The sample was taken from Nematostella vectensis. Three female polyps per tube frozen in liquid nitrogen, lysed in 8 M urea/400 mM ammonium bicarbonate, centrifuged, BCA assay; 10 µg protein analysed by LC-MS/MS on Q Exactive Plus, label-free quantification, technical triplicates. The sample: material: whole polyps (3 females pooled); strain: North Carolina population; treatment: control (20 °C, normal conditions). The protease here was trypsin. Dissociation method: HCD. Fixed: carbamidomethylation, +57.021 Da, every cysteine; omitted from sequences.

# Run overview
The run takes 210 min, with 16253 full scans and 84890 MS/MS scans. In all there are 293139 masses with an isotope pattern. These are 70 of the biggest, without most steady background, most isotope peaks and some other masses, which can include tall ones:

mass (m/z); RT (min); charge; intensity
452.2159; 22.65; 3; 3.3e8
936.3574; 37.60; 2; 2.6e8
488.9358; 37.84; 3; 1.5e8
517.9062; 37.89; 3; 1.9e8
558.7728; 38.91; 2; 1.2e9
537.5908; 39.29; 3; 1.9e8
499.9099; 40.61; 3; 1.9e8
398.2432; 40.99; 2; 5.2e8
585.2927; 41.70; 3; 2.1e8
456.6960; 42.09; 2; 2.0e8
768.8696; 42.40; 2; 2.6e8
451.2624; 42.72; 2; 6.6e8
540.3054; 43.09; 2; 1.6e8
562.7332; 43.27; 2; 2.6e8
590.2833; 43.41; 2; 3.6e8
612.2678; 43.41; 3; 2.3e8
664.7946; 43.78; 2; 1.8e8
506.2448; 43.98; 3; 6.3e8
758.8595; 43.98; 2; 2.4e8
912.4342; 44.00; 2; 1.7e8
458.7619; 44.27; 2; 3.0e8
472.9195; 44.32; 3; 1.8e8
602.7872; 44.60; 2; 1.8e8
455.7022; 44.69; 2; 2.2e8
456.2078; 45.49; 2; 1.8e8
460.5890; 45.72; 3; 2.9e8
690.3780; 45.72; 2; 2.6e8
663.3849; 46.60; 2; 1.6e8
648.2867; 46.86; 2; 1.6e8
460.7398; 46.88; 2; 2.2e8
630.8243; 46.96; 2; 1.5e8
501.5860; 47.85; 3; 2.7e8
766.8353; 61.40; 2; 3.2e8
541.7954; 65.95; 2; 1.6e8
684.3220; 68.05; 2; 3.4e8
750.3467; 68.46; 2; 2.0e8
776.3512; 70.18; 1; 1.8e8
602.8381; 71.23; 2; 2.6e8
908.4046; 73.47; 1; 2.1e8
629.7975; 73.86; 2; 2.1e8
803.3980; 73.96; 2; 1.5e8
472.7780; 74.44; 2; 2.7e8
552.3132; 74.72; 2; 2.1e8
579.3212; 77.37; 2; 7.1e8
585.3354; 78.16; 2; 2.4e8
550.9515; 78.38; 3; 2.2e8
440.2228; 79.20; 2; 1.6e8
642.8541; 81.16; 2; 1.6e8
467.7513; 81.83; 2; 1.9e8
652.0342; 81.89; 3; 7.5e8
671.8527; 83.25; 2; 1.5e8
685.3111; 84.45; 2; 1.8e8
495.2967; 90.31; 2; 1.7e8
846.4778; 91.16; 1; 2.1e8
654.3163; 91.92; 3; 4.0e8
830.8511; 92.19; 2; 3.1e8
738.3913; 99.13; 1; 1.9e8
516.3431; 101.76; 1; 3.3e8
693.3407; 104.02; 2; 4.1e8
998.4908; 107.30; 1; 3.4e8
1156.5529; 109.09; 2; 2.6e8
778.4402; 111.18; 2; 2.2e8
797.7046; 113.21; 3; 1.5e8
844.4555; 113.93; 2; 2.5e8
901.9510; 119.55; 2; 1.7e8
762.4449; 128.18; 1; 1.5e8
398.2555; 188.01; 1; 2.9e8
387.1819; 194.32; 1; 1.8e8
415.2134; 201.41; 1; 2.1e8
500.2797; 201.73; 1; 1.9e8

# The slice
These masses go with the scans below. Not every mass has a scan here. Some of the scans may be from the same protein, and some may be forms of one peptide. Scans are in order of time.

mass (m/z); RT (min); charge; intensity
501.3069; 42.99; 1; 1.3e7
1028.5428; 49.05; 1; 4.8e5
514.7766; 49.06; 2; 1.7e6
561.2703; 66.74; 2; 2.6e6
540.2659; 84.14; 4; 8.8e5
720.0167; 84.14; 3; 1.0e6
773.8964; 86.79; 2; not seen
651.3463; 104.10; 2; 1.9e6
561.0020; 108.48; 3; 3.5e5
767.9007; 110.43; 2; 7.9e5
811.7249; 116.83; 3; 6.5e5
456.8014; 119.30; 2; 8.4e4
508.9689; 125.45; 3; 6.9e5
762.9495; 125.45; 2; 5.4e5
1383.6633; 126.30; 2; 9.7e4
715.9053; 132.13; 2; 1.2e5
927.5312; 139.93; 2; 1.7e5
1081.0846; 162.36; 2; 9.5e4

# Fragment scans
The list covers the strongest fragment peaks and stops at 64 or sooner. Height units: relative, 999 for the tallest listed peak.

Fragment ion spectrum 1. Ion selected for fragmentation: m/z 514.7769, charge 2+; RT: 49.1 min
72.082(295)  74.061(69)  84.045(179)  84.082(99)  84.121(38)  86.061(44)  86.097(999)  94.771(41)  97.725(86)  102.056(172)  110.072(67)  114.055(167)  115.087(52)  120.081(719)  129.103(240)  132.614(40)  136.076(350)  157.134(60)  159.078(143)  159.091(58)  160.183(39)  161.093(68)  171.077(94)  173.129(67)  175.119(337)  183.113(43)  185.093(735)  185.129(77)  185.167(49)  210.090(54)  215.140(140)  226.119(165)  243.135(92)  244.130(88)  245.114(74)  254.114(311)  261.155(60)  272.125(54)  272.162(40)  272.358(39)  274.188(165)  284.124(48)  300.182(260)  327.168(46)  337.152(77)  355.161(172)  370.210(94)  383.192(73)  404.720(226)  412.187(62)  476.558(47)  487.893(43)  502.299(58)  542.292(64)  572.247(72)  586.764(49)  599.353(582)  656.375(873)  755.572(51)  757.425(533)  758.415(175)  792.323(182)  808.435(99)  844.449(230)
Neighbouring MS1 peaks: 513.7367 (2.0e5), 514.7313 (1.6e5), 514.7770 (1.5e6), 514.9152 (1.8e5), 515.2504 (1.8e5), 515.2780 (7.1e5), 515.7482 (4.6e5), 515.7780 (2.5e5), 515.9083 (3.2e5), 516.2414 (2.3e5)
Match: (ac)-AASTGPEVVR
Probability: 99%
Protein: Mitogen-activated protein kinase (NEMVEDRAFT_v1g116697, A7SFQ0)
Peak assignments: [(175.119, "y1"), (274.188, "y2"), (502.299, "y4"), (599.353, "y5"), (300.182, "y5++"), (656.375, "y6"), (757.425, "y7"), (844.449, "y8"), (114.055, "b1"), (185.093, "b2"), (272.125, "b3"), (370.210, "y7-H2O++"), (254.114, "b3-H2O"), (355.161, "b4-H2O"), (412.187, "b5-H2O"), (86.061, "a1"), (244.130, "a3"), (159.078, "AS internal"), (284.124, "GPE internal"), (383.192, "GPEV internal"), (72.082, "imm V"), (74.061, "imm T"), (84.045, "imm E-H2O"), (102.056, "imm E")]

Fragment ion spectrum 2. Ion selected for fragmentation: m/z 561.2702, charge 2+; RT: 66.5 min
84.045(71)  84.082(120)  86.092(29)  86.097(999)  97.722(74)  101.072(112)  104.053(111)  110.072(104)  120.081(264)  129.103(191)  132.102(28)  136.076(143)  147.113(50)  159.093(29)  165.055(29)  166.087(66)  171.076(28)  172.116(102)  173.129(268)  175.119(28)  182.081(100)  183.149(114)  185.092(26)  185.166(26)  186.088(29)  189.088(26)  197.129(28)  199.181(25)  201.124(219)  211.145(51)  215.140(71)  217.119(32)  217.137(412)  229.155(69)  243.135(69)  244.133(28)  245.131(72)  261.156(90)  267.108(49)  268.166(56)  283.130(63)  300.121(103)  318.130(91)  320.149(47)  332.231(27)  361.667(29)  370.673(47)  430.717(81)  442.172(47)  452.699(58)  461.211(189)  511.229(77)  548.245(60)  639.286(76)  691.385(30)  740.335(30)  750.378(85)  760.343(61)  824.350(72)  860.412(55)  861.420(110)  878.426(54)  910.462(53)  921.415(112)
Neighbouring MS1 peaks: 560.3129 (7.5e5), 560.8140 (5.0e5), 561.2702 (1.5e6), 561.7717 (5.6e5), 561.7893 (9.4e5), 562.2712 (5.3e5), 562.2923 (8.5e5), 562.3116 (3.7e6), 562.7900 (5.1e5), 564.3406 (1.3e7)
Match: ISPFEHQTY
Probability: 95%
Protein: Mitogen-activated protein kinase (NEMVEDRAFT_v1g116697, A7SFQ0)
Peak assignments: [(182.081, "y1"), (283.130, "y2"), (548.245, "y4"), (824.350, "y6"), (921.415, "y7"), (461.211, "y7++"), (201.124, "b2"), (452.699, "y7-NH3++"), (173.129, "a2"), (185.092, "SP internal"), (245.131, "PF internal"), (267.108, "EH internal"), (511.229, "PFEH internal"), (639.286, "PFEHQ internal"), (740.335, "PFEHQT internal"), (84.045, "imm E-H2O"), (86.097, "imm L/I"), (101.072, "imm Q"), (110.072, "imm H"), (120.081, "imm F"), (136.076, "imm Y")]

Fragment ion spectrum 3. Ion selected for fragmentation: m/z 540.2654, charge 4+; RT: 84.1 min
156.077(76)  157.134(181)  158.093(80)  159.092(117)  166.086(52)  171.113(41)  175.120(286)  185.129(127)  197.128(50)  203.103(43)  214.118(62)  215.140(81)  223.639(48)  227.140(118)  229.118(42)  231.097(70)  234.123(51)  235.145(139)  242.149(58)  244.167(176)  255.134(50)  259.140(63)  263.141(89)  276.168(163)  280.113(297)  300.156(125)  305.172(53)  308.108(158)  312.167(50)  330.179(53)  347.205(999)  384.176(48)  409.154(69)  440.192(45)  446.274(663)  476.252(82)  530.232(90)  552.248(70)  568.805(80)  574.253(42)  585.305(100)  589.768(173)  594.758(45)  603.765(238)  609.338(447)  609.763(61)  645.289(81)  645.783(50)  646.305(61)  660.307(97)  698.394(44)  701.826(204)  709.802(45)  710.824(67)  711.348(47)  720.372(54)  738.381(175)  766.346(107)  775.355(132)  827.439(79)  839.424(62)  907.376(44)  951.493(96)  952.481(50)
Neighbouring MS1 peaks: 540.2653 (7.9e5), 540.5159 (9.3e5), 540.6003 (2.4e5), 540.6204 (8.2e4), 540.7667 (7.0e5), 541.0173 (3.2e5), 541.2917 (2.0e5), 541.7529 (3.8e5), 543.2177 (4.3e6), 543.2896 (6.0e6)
Match: IADPDHDHTGFLTEYVATR
Probability: 99%
Protein: Mitogen-activated protein kinase (NEMVEDRAFT_v1g116697, A7SFQ0)
Peak assignments: [(175.120, "y1"), (276.168, "y2"), (347.205, "y3"), (446.274, "y4"), (223.639, "y4++"), (609.338, "y5"), (305.172, "y5++"), (738.381, "y6"), (839.424, "y7"), (185.129, "b2"), (300.156, "b3"), (530.232, "b10++"), (603.765, "b11++"), (660.307, "b12++"), (710.824, "b13++"), (775.355, "b14++"), (158.093, "y1-NH3"), (259.140, "y2-NH3"), (330.179, "y3-NH3"), (720.372, "y6-H2O"), (594.758, "b11-H2O++"), (701.826, "b13-H2O++"), (766.346, "b14-H2O++"), (157.134, "a2"), (171.113, "VA internal"), (197.128, "LT-H2O internal"), (203.103, "TE-CO internal"), (215.140, "LT internal"), (231.097, "TE internal"), (235.145, "YV-CO internal"), (263.141, "YV internal")]

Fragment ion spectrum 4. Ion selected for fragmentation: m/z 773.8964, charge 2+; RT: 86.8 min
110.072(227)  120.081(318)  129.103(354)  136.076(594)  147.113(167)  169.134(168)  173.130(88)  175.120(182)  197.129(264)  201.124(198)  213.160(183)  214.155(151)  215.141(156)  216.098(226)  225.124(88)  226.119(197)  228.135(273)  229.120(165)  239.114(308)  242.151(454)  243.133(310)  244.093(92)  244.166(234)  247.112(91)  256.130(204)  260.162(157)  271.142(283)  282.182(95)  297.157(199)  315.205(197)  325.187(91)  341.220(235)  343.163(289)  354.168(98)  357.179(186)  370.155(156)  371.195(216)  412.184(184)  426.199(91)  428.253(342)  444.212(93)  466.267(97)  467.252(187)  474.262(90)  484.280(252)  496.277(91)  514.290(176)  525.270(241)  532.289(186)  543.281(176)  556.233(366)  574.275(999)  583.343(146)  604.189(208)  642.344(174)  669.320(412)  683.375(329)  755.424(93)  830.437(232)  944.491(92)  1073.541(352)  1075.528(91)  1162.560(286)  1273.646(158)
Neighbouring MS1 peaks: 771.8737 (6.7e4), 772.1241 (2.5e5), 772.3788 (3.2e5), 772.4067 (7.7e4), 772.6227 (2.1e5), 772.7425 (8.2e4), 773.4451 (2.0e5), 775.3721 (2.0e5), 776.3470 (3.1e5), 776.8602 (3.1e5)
Match: SSVSIDQFPDGVAPK
Probability: 99%
Protein: PH domain-containing protein (NEMVEDRAFT_v1g200567, A7RQF1)
Peak assignments: [(147.113, "y1"), (244.166, "y2"), (315.205, "y3"), (683.375, "y7"), (830.437, "y8"), (1073.541, "y10"), (1273.646, "y12"), (474.262, "b5"), (129.103, "y1-H2O"), (256.130, "b3-H2O"), (343.163, "b4-H2O"), (120.081, "imm F")]

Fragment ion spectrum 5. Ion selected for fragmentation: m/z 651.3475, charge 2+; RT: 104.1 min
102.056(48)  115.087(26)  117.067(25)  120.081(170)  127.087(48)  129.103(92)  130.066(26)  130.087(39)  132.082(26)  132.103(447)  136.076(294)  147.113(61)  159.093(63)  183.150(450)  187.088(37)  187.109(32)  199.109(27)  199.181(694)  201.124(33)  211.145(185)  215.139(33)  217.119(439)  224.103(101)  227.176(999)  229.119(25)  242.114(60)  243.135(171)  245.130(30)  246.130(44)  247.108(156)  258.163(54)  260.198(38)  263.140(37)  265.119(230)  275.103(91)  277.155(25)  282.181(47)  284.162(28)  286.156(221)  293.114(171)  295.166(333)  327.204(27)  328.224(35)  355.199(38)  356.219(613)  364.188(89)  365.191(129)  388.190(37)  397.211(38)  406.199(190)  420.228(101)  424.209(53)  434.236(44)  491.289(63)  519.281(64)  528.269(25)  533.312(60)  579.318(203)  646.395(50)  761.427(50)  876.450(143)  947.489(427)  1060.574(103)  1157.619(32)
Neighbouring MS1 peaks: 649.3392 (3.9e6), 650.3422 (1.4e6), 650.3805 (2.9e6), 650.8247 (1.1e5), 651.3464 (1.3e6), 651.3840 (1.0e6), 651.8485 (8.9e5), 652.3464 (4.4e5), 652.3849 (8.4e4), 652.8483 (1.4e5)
Match: GSPIADDLLCIK
Probability: 99%
Protein: Mitogen-activated protein kinase (NEMVEDRAFT_v1g116697, A7SFQ0)
Peak assignments: [(147.113, "y1"), (260.198, "y2"), (420.228, "y3"), (533.312, "y4"), (646.395, "y5"), (761.427, "y6"), (876.450, "y7"), (947.489, "y8"), (1060.574, "y9"), (1157.619, "y10"), (579.318, "y10++"), (242.114, "b3"), (355.199, "b4"), (129.103, "y1-H2O"), (130.087, "y1-NH3"), (224.103, "b3-H2O"), (117.067, "a2"), (327.204, "a4")]

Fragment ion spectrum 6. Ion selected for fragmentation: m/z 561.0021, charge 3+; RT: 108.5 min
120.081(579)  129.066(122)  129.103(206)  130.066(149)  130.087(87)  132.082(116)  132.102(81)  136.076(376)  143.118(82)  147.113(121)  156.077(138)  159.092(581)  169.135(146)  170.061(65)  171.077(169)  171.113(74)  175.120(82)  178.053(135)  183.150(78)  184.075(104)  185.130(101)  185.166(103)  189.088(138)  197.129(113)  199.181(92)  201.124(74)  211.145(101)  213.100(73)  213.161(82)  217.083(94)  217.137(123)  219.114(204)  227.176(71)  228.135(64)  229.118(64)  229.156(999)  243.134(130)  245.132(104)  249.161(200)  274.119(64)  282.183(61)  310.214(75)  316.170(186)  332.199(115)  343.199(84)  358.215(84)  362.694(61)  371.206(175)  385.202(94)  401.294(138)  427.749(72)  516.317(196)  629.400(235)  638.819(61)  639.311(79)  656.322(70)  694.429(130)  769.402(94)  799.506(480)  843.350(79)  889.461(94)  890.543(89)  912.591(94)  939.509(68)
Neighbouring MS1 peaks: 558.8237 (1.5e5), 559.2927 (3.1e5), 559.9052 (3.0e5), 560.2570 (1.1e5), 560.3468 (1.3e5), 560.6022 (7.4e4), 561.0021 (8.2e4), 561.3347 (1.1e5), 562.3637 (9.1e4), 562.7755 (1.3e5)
Match: FKHENIIGILDIIR
Probability: 99%
Protein: Mitogen-activated protein kinase (NEMVEDRAFT_v1g116697, A7SFQ0)
Peak assignments: [(175.120, "y1"), (516.317, "y4"), (629.400, "y5"), (799.506, "y7"), (912.591, "y8"), (656.322, "b5"), (769.402, "b6"), (385.202, "b6++"), (939.509, "b8"), (120.081, "imm F")]

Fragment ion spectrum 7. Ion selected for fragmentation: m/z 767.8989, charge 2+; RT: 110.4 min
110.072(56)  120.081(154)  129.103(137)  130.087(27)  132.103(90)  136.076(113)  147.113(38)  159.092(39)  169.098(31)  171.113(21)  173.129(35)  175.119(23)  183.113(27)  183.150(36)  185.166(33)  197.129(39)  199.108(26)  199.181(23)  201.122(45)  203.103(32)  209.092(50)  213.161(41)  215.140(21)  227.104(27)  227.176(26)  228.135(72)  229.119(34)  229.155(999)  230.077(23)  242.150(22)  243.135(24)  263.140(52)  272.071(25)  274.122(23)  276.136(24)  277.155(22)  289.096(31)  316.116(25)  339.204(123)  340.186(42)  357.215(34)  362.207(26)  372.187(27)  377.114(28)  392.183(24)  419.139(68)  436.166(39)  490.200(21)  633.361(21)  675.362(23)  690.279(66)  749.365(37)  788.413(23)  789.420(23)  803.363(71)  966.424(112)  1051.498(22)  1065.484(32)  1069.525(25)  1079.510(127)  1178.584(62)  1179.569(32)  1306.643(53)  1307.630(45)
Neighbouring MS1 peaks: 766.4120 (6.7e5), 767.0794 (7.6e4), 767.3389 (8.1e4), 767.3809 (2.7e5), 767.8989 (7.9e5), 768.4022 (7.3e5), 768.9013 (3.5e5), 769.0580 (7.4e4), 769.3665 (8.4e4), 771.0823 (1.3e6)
Match: AEDMKDIYIVQPL
Probability: 99%
Protein: Mitogen-activated protein kinase (NEMVEDRAFT_v1g116697, A7SFQ0)
Peak assignments: [(132.103, "y1"), (229.155, "y2"), (357.215, "y3"), (316.116, "b3"), (690.279, "b6"), (803.363, "b7"), (966.424, "b8"), (1079.510, "b9"), (1178.584, "b10"), (1306.643, "b11"), (339.204, "y3-H2O"), (340.186, "y3-NH3"), (185.166, "IV-CO internal"), (201.122, "DI-CO internal"), (213.161, "IV internal"), (228.135, "VQ internal"), (229.119, "DI internal"), (277.155, "IY internal"), (392.183, "DIY internal"), (490.200, "DMKD internal"), (136.076, "imm Y")]

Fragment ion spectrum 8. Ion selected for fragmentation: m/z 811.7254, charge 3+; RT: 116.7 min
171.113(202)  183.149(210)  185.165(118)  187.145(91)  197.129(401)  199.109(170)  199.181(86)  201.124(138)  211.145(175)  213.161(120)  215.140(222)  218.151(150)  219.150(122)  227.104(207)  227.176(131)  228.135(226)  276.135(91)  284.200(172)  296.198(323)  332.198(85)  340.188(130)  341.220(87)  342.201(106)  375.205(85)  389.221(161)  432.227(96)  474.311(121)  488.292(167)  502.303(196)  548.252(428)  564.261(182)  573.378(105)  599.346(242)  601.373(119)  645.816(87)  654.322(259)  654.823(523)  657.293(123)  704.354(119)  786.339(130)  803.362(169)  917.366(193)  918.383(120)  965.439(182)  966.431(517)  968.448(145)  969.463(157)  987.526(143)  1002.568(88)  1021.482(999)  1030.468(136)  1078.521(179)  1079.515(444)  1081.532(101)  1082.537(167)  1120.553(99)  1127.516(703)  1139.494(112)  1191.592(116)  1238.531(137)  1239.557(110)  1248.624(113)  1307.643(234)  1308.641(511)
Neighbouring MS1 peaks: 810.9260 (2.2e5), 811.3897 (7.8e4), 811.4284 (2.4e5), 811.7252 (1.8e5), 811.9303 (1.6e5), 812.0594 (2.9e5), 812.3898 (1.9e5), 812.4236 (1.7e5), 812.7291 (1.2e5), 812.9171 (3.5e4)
Against scan 7, the neutral mass is about 898.37 Da heavier. Shared peaks include scan 7's b7, b8 and b9. Moved by the same mass: that scan's y1 to 1030.468 (y8 here), y2 to 1127.516 (y9 here).
Match: AEDMKDIYIVQPLMETDMYK
Probability: 90%
Protein: Mitogen-activated protein kinase (NEMVEDRAFT_v1g116697, A7SFQ0)
Peak assignments: [(657.293, "y5"), (786.339, "y6"), (917.366, "y7"), (1030.468, "y8"), (1127.516, "y9"), (564.261, "y9++"), (803.362, "b7"), (966.431, "b8"), (1079.515, "b9"), (1238.531, "y10-NH3"), (341.220, "IVQ internal")]

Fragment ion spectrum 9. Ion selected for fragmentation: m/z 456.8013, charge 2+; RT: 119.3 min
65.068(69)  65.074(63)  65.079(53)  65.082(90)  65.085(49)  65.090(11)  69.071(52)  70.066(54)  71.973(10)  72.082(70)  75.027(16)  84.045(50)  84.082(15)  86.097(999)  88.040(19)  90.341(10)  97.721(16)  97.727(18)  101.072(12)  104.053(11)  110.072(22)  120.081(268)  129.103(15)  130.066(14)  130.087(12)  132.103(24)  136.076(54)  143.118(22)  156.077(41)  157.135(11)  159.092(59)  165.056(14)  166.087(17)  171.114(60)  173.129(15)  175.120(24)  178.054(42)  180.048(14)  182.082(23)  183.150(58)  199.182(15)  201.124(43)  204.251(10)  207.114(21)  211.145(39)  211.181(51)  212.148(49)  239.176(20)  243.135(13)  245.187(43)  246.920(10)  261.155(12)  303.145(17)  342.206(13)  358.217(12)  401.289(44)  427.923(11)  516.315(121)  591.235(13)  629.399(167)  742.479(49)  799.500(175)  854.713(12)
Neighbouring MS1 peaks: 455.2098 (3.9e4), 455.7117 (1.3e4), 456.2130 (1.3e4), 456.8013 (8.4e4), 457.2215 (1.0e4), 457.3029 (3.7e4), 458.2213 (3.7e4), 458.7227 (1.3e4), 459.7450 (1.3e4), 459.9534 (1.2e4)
Against scan 6, this peptide measures about 768.40 Da lighter. Shared peaks include that scan's y1, y4, y5 and y7. Moved by the same mass: scan 6's b8 to 171.114 (b2 here).
Match: IGILDIIR
Probability: 98%
Protein: Mitogen-activated protein kinase (NEMVEDRAFT_v1g116697, A7SFQ0)
Peak assignments: [(175.120, "y1"), (401.289, "y3"), (516.315, "y4"), (629.399, "y5"), (742.479, "y6"), (799.500, "y7"), (171.114, "b2"), (143.118, "a2"), (342.206, "ILD internal"), (86.097, "imm L/I"), (88.040, "imm D")]

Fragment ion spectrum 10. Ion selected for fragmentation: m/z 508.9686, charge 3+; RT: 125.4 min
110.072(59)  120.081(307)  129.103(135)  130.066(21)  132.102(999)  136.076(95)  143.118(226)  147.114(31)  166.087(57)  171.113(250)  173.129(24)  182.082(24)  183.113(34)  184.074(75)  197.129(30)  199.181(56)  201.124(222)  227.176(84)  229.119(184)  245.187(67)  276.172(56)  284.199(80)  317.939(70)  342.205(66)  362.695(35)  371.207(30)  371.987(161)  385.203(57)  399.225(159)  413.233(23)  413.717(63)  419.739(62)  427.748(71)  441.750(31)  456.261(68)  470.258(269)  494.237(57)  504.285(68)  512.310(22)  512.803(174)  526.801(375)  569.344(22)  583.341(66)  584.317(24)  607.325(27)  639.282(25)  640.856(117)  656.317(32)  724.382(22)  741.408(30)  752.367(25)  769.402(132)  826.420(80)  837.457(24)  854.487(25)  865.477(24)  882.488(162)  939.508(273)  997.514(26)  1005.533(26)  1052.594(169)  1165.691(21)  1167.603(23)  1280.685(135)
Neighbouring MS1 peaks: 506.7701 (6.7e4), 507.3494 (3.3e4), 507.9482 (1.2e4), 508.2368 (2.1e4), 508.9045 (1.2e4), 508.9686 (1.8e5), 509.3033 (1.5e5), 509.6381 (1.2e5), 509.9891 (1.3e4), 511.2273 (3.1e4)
Relative to scan 6, the neutral mass is about 156.10 Da lighter. The peaks in common include scan 6's b5, b6, b6++ and b8.
Match: FKHENIIGILDII
Probability: 99%
Protein: Mitogen-activated protein kinase (NEMVEDRAFT_v1g116697, A7SFQ0)
Peak assignments: [(132.102, "y1"), (245.187, "y2"), (276.172, "b2"), (413.233, "b3"), (656.317, "b5"), (769.402, "b6"), (385.203, "b6++"), (882.488, "b7"), (441.750, "b7++"), (939.508, "b8"), (470.258, "b8++"), (1052.594, "b9"), (526.801, "b9++"), (583.341, "b10++"), (640.856, "b11++"), (227.176, "y2-H2O"), (342.205, "y3-H2O"), (741.408, "a6"), (854.487, "a7"), (143.118, "IG-CO internal"), (171.113, "IG internal"), (201.124, "LD-CO internal"), (229.119, "LD internal"), (284.199, "IIG internal"), (399.225, "GILD internal"), (494.237, "HENI internal"), (110.072, "imm H"), (120.081, "imm F")]

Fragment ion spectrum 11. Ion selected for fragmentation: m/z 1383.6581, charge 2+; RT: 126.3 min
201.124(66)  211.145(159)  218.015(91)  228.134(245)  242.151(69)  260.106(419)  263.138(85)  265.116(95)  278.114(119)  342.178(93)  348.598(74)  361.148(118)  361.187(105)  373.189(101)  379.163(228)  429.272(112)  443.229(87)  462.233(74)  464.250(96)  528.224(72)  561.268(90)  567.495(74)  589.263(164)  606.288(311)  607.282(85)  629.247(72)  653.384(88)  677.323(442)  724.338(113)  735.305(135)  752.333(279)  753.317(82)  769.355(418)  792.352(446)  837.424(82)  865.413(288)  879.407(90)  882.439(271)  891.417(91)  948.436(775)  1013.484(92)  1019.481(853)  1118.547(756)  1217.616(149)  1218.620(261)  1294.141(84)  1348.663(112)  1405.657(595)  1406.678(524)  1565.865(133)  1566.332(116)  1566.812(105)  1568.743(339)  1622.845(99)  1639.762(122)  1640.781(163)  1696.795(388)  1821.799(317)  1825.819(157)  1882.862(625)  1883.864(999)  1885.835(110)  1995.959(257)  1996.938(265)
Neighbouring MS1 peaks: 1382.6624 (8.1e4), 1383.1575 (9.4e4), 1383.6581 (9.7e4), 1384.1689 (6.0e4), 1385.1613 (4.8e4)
Match: YTNLNYIGEGAYGMVVAGVDNTTGER at M+2
Probability: 99%
Protein: Mitogen-activated protein kinase (NEMVEDRAFT_v1g116697, A7SFQ0)
Peak assignments: [(361.187, "y3"), (462.233, "y4"), (677.323, "y6"), (792.352, "y7"), (891.417, "y8"), (948.436, "y9"), (1019.481, "y10"), (1118.547, "y11"), (1217.616, "y12"), (1348.663, "y13"), (1405.657, "y14"), (1568.743, "y15"), (1639.762, "y16"), (1696.795, "y17"), (1825.819, "y18"), (1882.862, "y19"), (1995.959, "y20"), (265.116, "b2"), (379.163, "b3"), (606.288, "b5"), (769.355, "b6"), (882.439, "b7"), (361.148, "b3-H2O"), (589.263, "b5-NH3"), (752.333, "b6-NH3"), (865.413, "b7-NH3"), (228.134, "NL internal"), (278.114, "NY internal"), (342.178, "NLN internal"), (443.229, "TNLN internal"), (1218.620, "y12 isotope"), (1883.864, "y19 isotope")]

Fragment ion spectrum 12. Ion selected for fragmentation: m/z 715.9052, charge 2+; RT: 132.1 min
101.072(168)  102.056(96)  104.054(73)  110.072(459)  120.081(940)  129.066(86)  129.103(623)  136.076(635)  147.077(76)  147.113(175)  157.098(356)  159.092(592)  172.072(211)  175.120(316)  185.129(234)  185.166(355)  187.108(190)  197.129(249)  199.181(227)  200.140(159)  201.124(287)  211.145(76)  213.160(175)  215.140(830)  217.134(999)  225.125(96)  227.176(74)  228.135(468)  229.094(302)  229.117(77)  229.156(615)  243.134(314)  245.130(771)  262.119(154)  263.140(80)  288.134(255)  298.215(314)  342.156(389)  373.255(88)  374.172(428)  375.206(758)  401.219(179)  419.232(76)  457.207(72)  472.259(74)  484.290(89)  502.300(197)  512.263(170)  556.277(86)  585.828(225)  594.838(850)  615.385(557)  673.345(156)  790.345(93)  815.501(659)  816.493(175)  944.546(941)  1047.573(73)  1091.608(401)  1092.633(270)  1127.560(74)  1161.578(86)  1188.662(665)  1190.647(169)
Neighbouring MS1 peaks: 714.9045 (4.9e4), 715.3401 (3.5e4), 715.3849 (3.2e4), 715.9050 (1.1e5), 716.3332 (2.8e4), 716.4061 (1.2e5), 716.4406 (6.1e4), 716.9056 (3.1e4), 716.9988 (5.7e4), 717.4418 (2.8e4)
Match: EIPFETVLEVVR
Probability: 99%
Protein: Uncharacterized protein (NEMVEDRAFT_v1g82668, A7RIQ3)
Peak assignments: [(175.120, "y1"), (373.255, "y3"), (502.300, "y4"), (615.385, "y5"), (815.501, "y7"), (944.546, "y8"), (1091.608, "y9"), (1188.662, "y10"), (594.838, "y10++"), (243.134, "b2"), (484.290, "y4-H2O"), (585.828, "y10-H2O++"), (225.125, "b2-H2O"), (102.056, "a1"), (215.140, "a2"), (374.172, "PFE internal"), (120.081, "imm F")]

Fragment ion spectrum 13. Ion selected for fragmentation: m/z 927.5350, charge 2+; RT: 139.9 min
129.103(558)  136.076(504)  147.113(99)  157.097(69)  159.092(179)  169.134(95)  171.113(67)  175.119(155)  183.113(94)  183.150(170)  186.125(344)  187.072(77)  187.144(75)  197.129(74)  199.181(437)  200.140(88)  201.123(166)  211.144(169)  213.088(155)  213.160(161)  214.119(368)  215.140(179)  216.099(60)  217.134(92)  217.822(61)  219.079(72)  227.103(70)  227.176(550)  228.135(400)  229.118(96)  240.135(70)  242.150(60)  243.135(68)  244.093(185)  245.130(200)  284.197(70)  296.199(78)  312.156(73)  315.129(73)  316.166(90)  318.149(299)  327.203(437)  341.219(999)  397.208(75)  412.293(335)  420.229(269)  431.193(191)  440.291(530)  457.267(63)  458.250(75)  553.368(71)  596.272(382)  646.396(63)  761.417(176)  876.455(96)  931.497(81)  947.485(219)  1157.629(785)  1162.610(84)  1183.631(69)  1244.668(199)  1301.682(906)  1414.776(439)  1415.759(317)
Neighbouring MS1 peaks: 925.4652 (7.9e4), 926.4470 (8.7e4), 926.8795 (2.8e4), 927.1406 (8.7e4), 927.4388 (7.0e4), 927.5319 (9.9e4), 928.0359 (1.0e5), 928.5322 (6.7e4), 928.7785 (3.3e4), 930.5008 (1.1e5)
Against scan 5, this peptide measures about 552.38 Da heavier. Recurring here: scan 5's y1, y3, y5, y6, y7, y8 and y10.
Match: ILNVLGSPIADDLLCIK
Probability: 99%
Protein: Mitogen-activated protein kinase (NEMVEDRAFT_v1g116697, A7SFQ0)
Peak assignments: [(147.113, "y1"), (420.229, "y3"), (646.396, "y5"), (761.417, "y6"), (876.455, "y7"), (947.485, "y8"), (1157.629, "y10"), (1244.668, "y11"), (1301.682, "y12"), (1414.776, "y13"), (227.176, "b2"), (341.219, "b3"), (440.291, "b4"), (553.368, "b5"), (129.103, "y1-H2O"), (199.181, "a2"), (412.293, "a4"), (171.113, "LG internal"), (183.150, "PI-CO internal"), (186.125, "NV-CO internal"), (187.072, "AD internal"), (200.140, "LN-CO internal"), (201.123, "DL-CO internal"), (211.144, "PI internal"), (213.160, "VL internal"), (214.119, "NV internal"), (228.135, "LN internal"), (229.118, "DL internal"), (327.203, "LNV internal"), (397.208, "PIAD internal")]

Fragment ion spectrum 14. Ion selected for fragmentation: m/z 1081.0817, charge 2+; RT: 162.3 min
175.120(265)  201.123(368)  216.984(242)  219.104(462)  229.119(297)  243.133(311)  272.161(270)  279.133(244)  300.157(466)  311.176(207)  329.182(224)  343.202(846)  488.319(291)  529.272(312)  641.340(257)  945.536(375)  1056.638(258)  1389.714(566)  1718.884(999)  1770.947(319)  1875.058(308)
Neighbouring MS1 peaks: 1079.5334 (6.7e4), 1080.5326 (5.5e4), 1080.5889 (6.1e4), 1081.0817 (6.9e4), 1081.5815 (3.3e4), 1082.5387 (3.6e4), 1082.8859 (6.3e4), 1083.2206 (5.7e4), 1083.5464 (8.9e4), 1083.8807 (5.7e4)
Match: LSAAVTDLSDLEEQLSSILR at M+1
Probability: 90%
Protein: PH domain-containing protein (NEMVEDRAFT_v1g200567, A7RQF1)
Peak assignments: [(175.120, "y1"), (488.319, "y4"), (945.536, "y8"), (1389.714, "y12"), (1718.884, "y15"), (201.123, "b2"), (272.161, "b3"), (343.202, "b4"), (229.119, "DL internal"), (243.133, "LE internal"), (329.182, "QLS internal")]

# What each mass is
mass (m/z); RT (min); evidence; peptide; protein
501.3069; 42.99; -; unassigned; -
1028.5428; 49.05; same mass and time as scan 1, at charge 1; (ac)-AASTGPEVVR; Mitogen-activated protein kinase (A7SFQ0)
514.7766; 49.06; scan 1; (ac)-AASTGPEVVR; Mitogen-activated protein kinase (A7SFQ0)
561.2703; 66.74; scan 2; ISPFEHQTY; Mitogen-activated protein kinase (A7SFQ0)
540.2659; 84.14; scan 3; IADPDHDHTGFLTEYVATR; Mitogen-activated protein kinase (A7SFQ0)
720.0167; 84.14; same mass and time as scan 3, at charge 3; IADPDHDHTGFLTEYVATR; Mitogen-activated protein kinase (A7SFQ0)
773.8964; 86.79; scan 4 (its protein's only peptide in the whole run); SSVSIDQFPDGVAPK; PH domain-containing protein (A7RQF1) (rests on one peptide)
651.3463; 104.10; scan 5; GSPIADDLLCIK; Mitogen-activated protein kinase (A7SFQ0)
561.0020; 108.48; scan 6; FKHENIIGILDIIR; Mitogen-activated protein kinase (A7SFQ0)
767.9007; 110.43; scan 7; AEDMKDIYIVQPL; Mitogen-activated protein kinase (A7SFQ0)
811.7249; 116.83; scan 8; AEDMKDIYIVQPLMETDMYK; Mitogen-activated protein kinase (A7SFQ0)
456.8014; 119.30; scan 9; IGILDIIR; Mitogen-activated protein kinase (A7SFQ0)
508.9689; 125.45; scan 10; FKHENIIGILDII; Mitogen-activated protein kinase (A7SFQ0)
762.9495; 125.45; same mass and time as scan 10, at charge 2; FKHENIIGILDII; Mitogen-activated protein kinase (A7SFQ0)
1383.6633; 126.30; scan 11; YTNLNYIGEGAYGMVVAGVDNTTGER at M+2; Mitogen-activated protein kinase (A7SFQ0)
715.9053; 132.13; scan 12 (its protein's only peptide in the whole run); EIPFETVLEVVR; Uncharacterized protein (A7RIQ3) (rests on one peptide)
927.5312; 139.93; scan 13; ILNVLGSPIADDLLCIK; Mitogen-activated protein kinase (A7SFQ0)
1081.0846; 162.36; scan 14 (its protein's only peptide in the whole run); LSAAVTDLSDLEEQLSSILR at M+1; PH domain-containing protein (A7RQF1) (rests on one peptide)

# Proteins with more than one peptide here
- Scans 1, 2, 3, 5, 6, 7, 8, 9, 10, 11 and 13: 11 peptides of Mitogen-activated protein kinase (NEMVEDRAFT_v1g116697, A7SFQ0). These scans cover residues 2-11, 21-46, 52-60, 74-87, 91-110, 169-187 and 236-252 of its 347 residues.
- Scans 4 and 14: 2 peptides of PH domain-containing protein (NEMVEDRAFT_v1g200567, A7RQF1). These scans cover residues 173-192 and 271-285 of its 824 residues.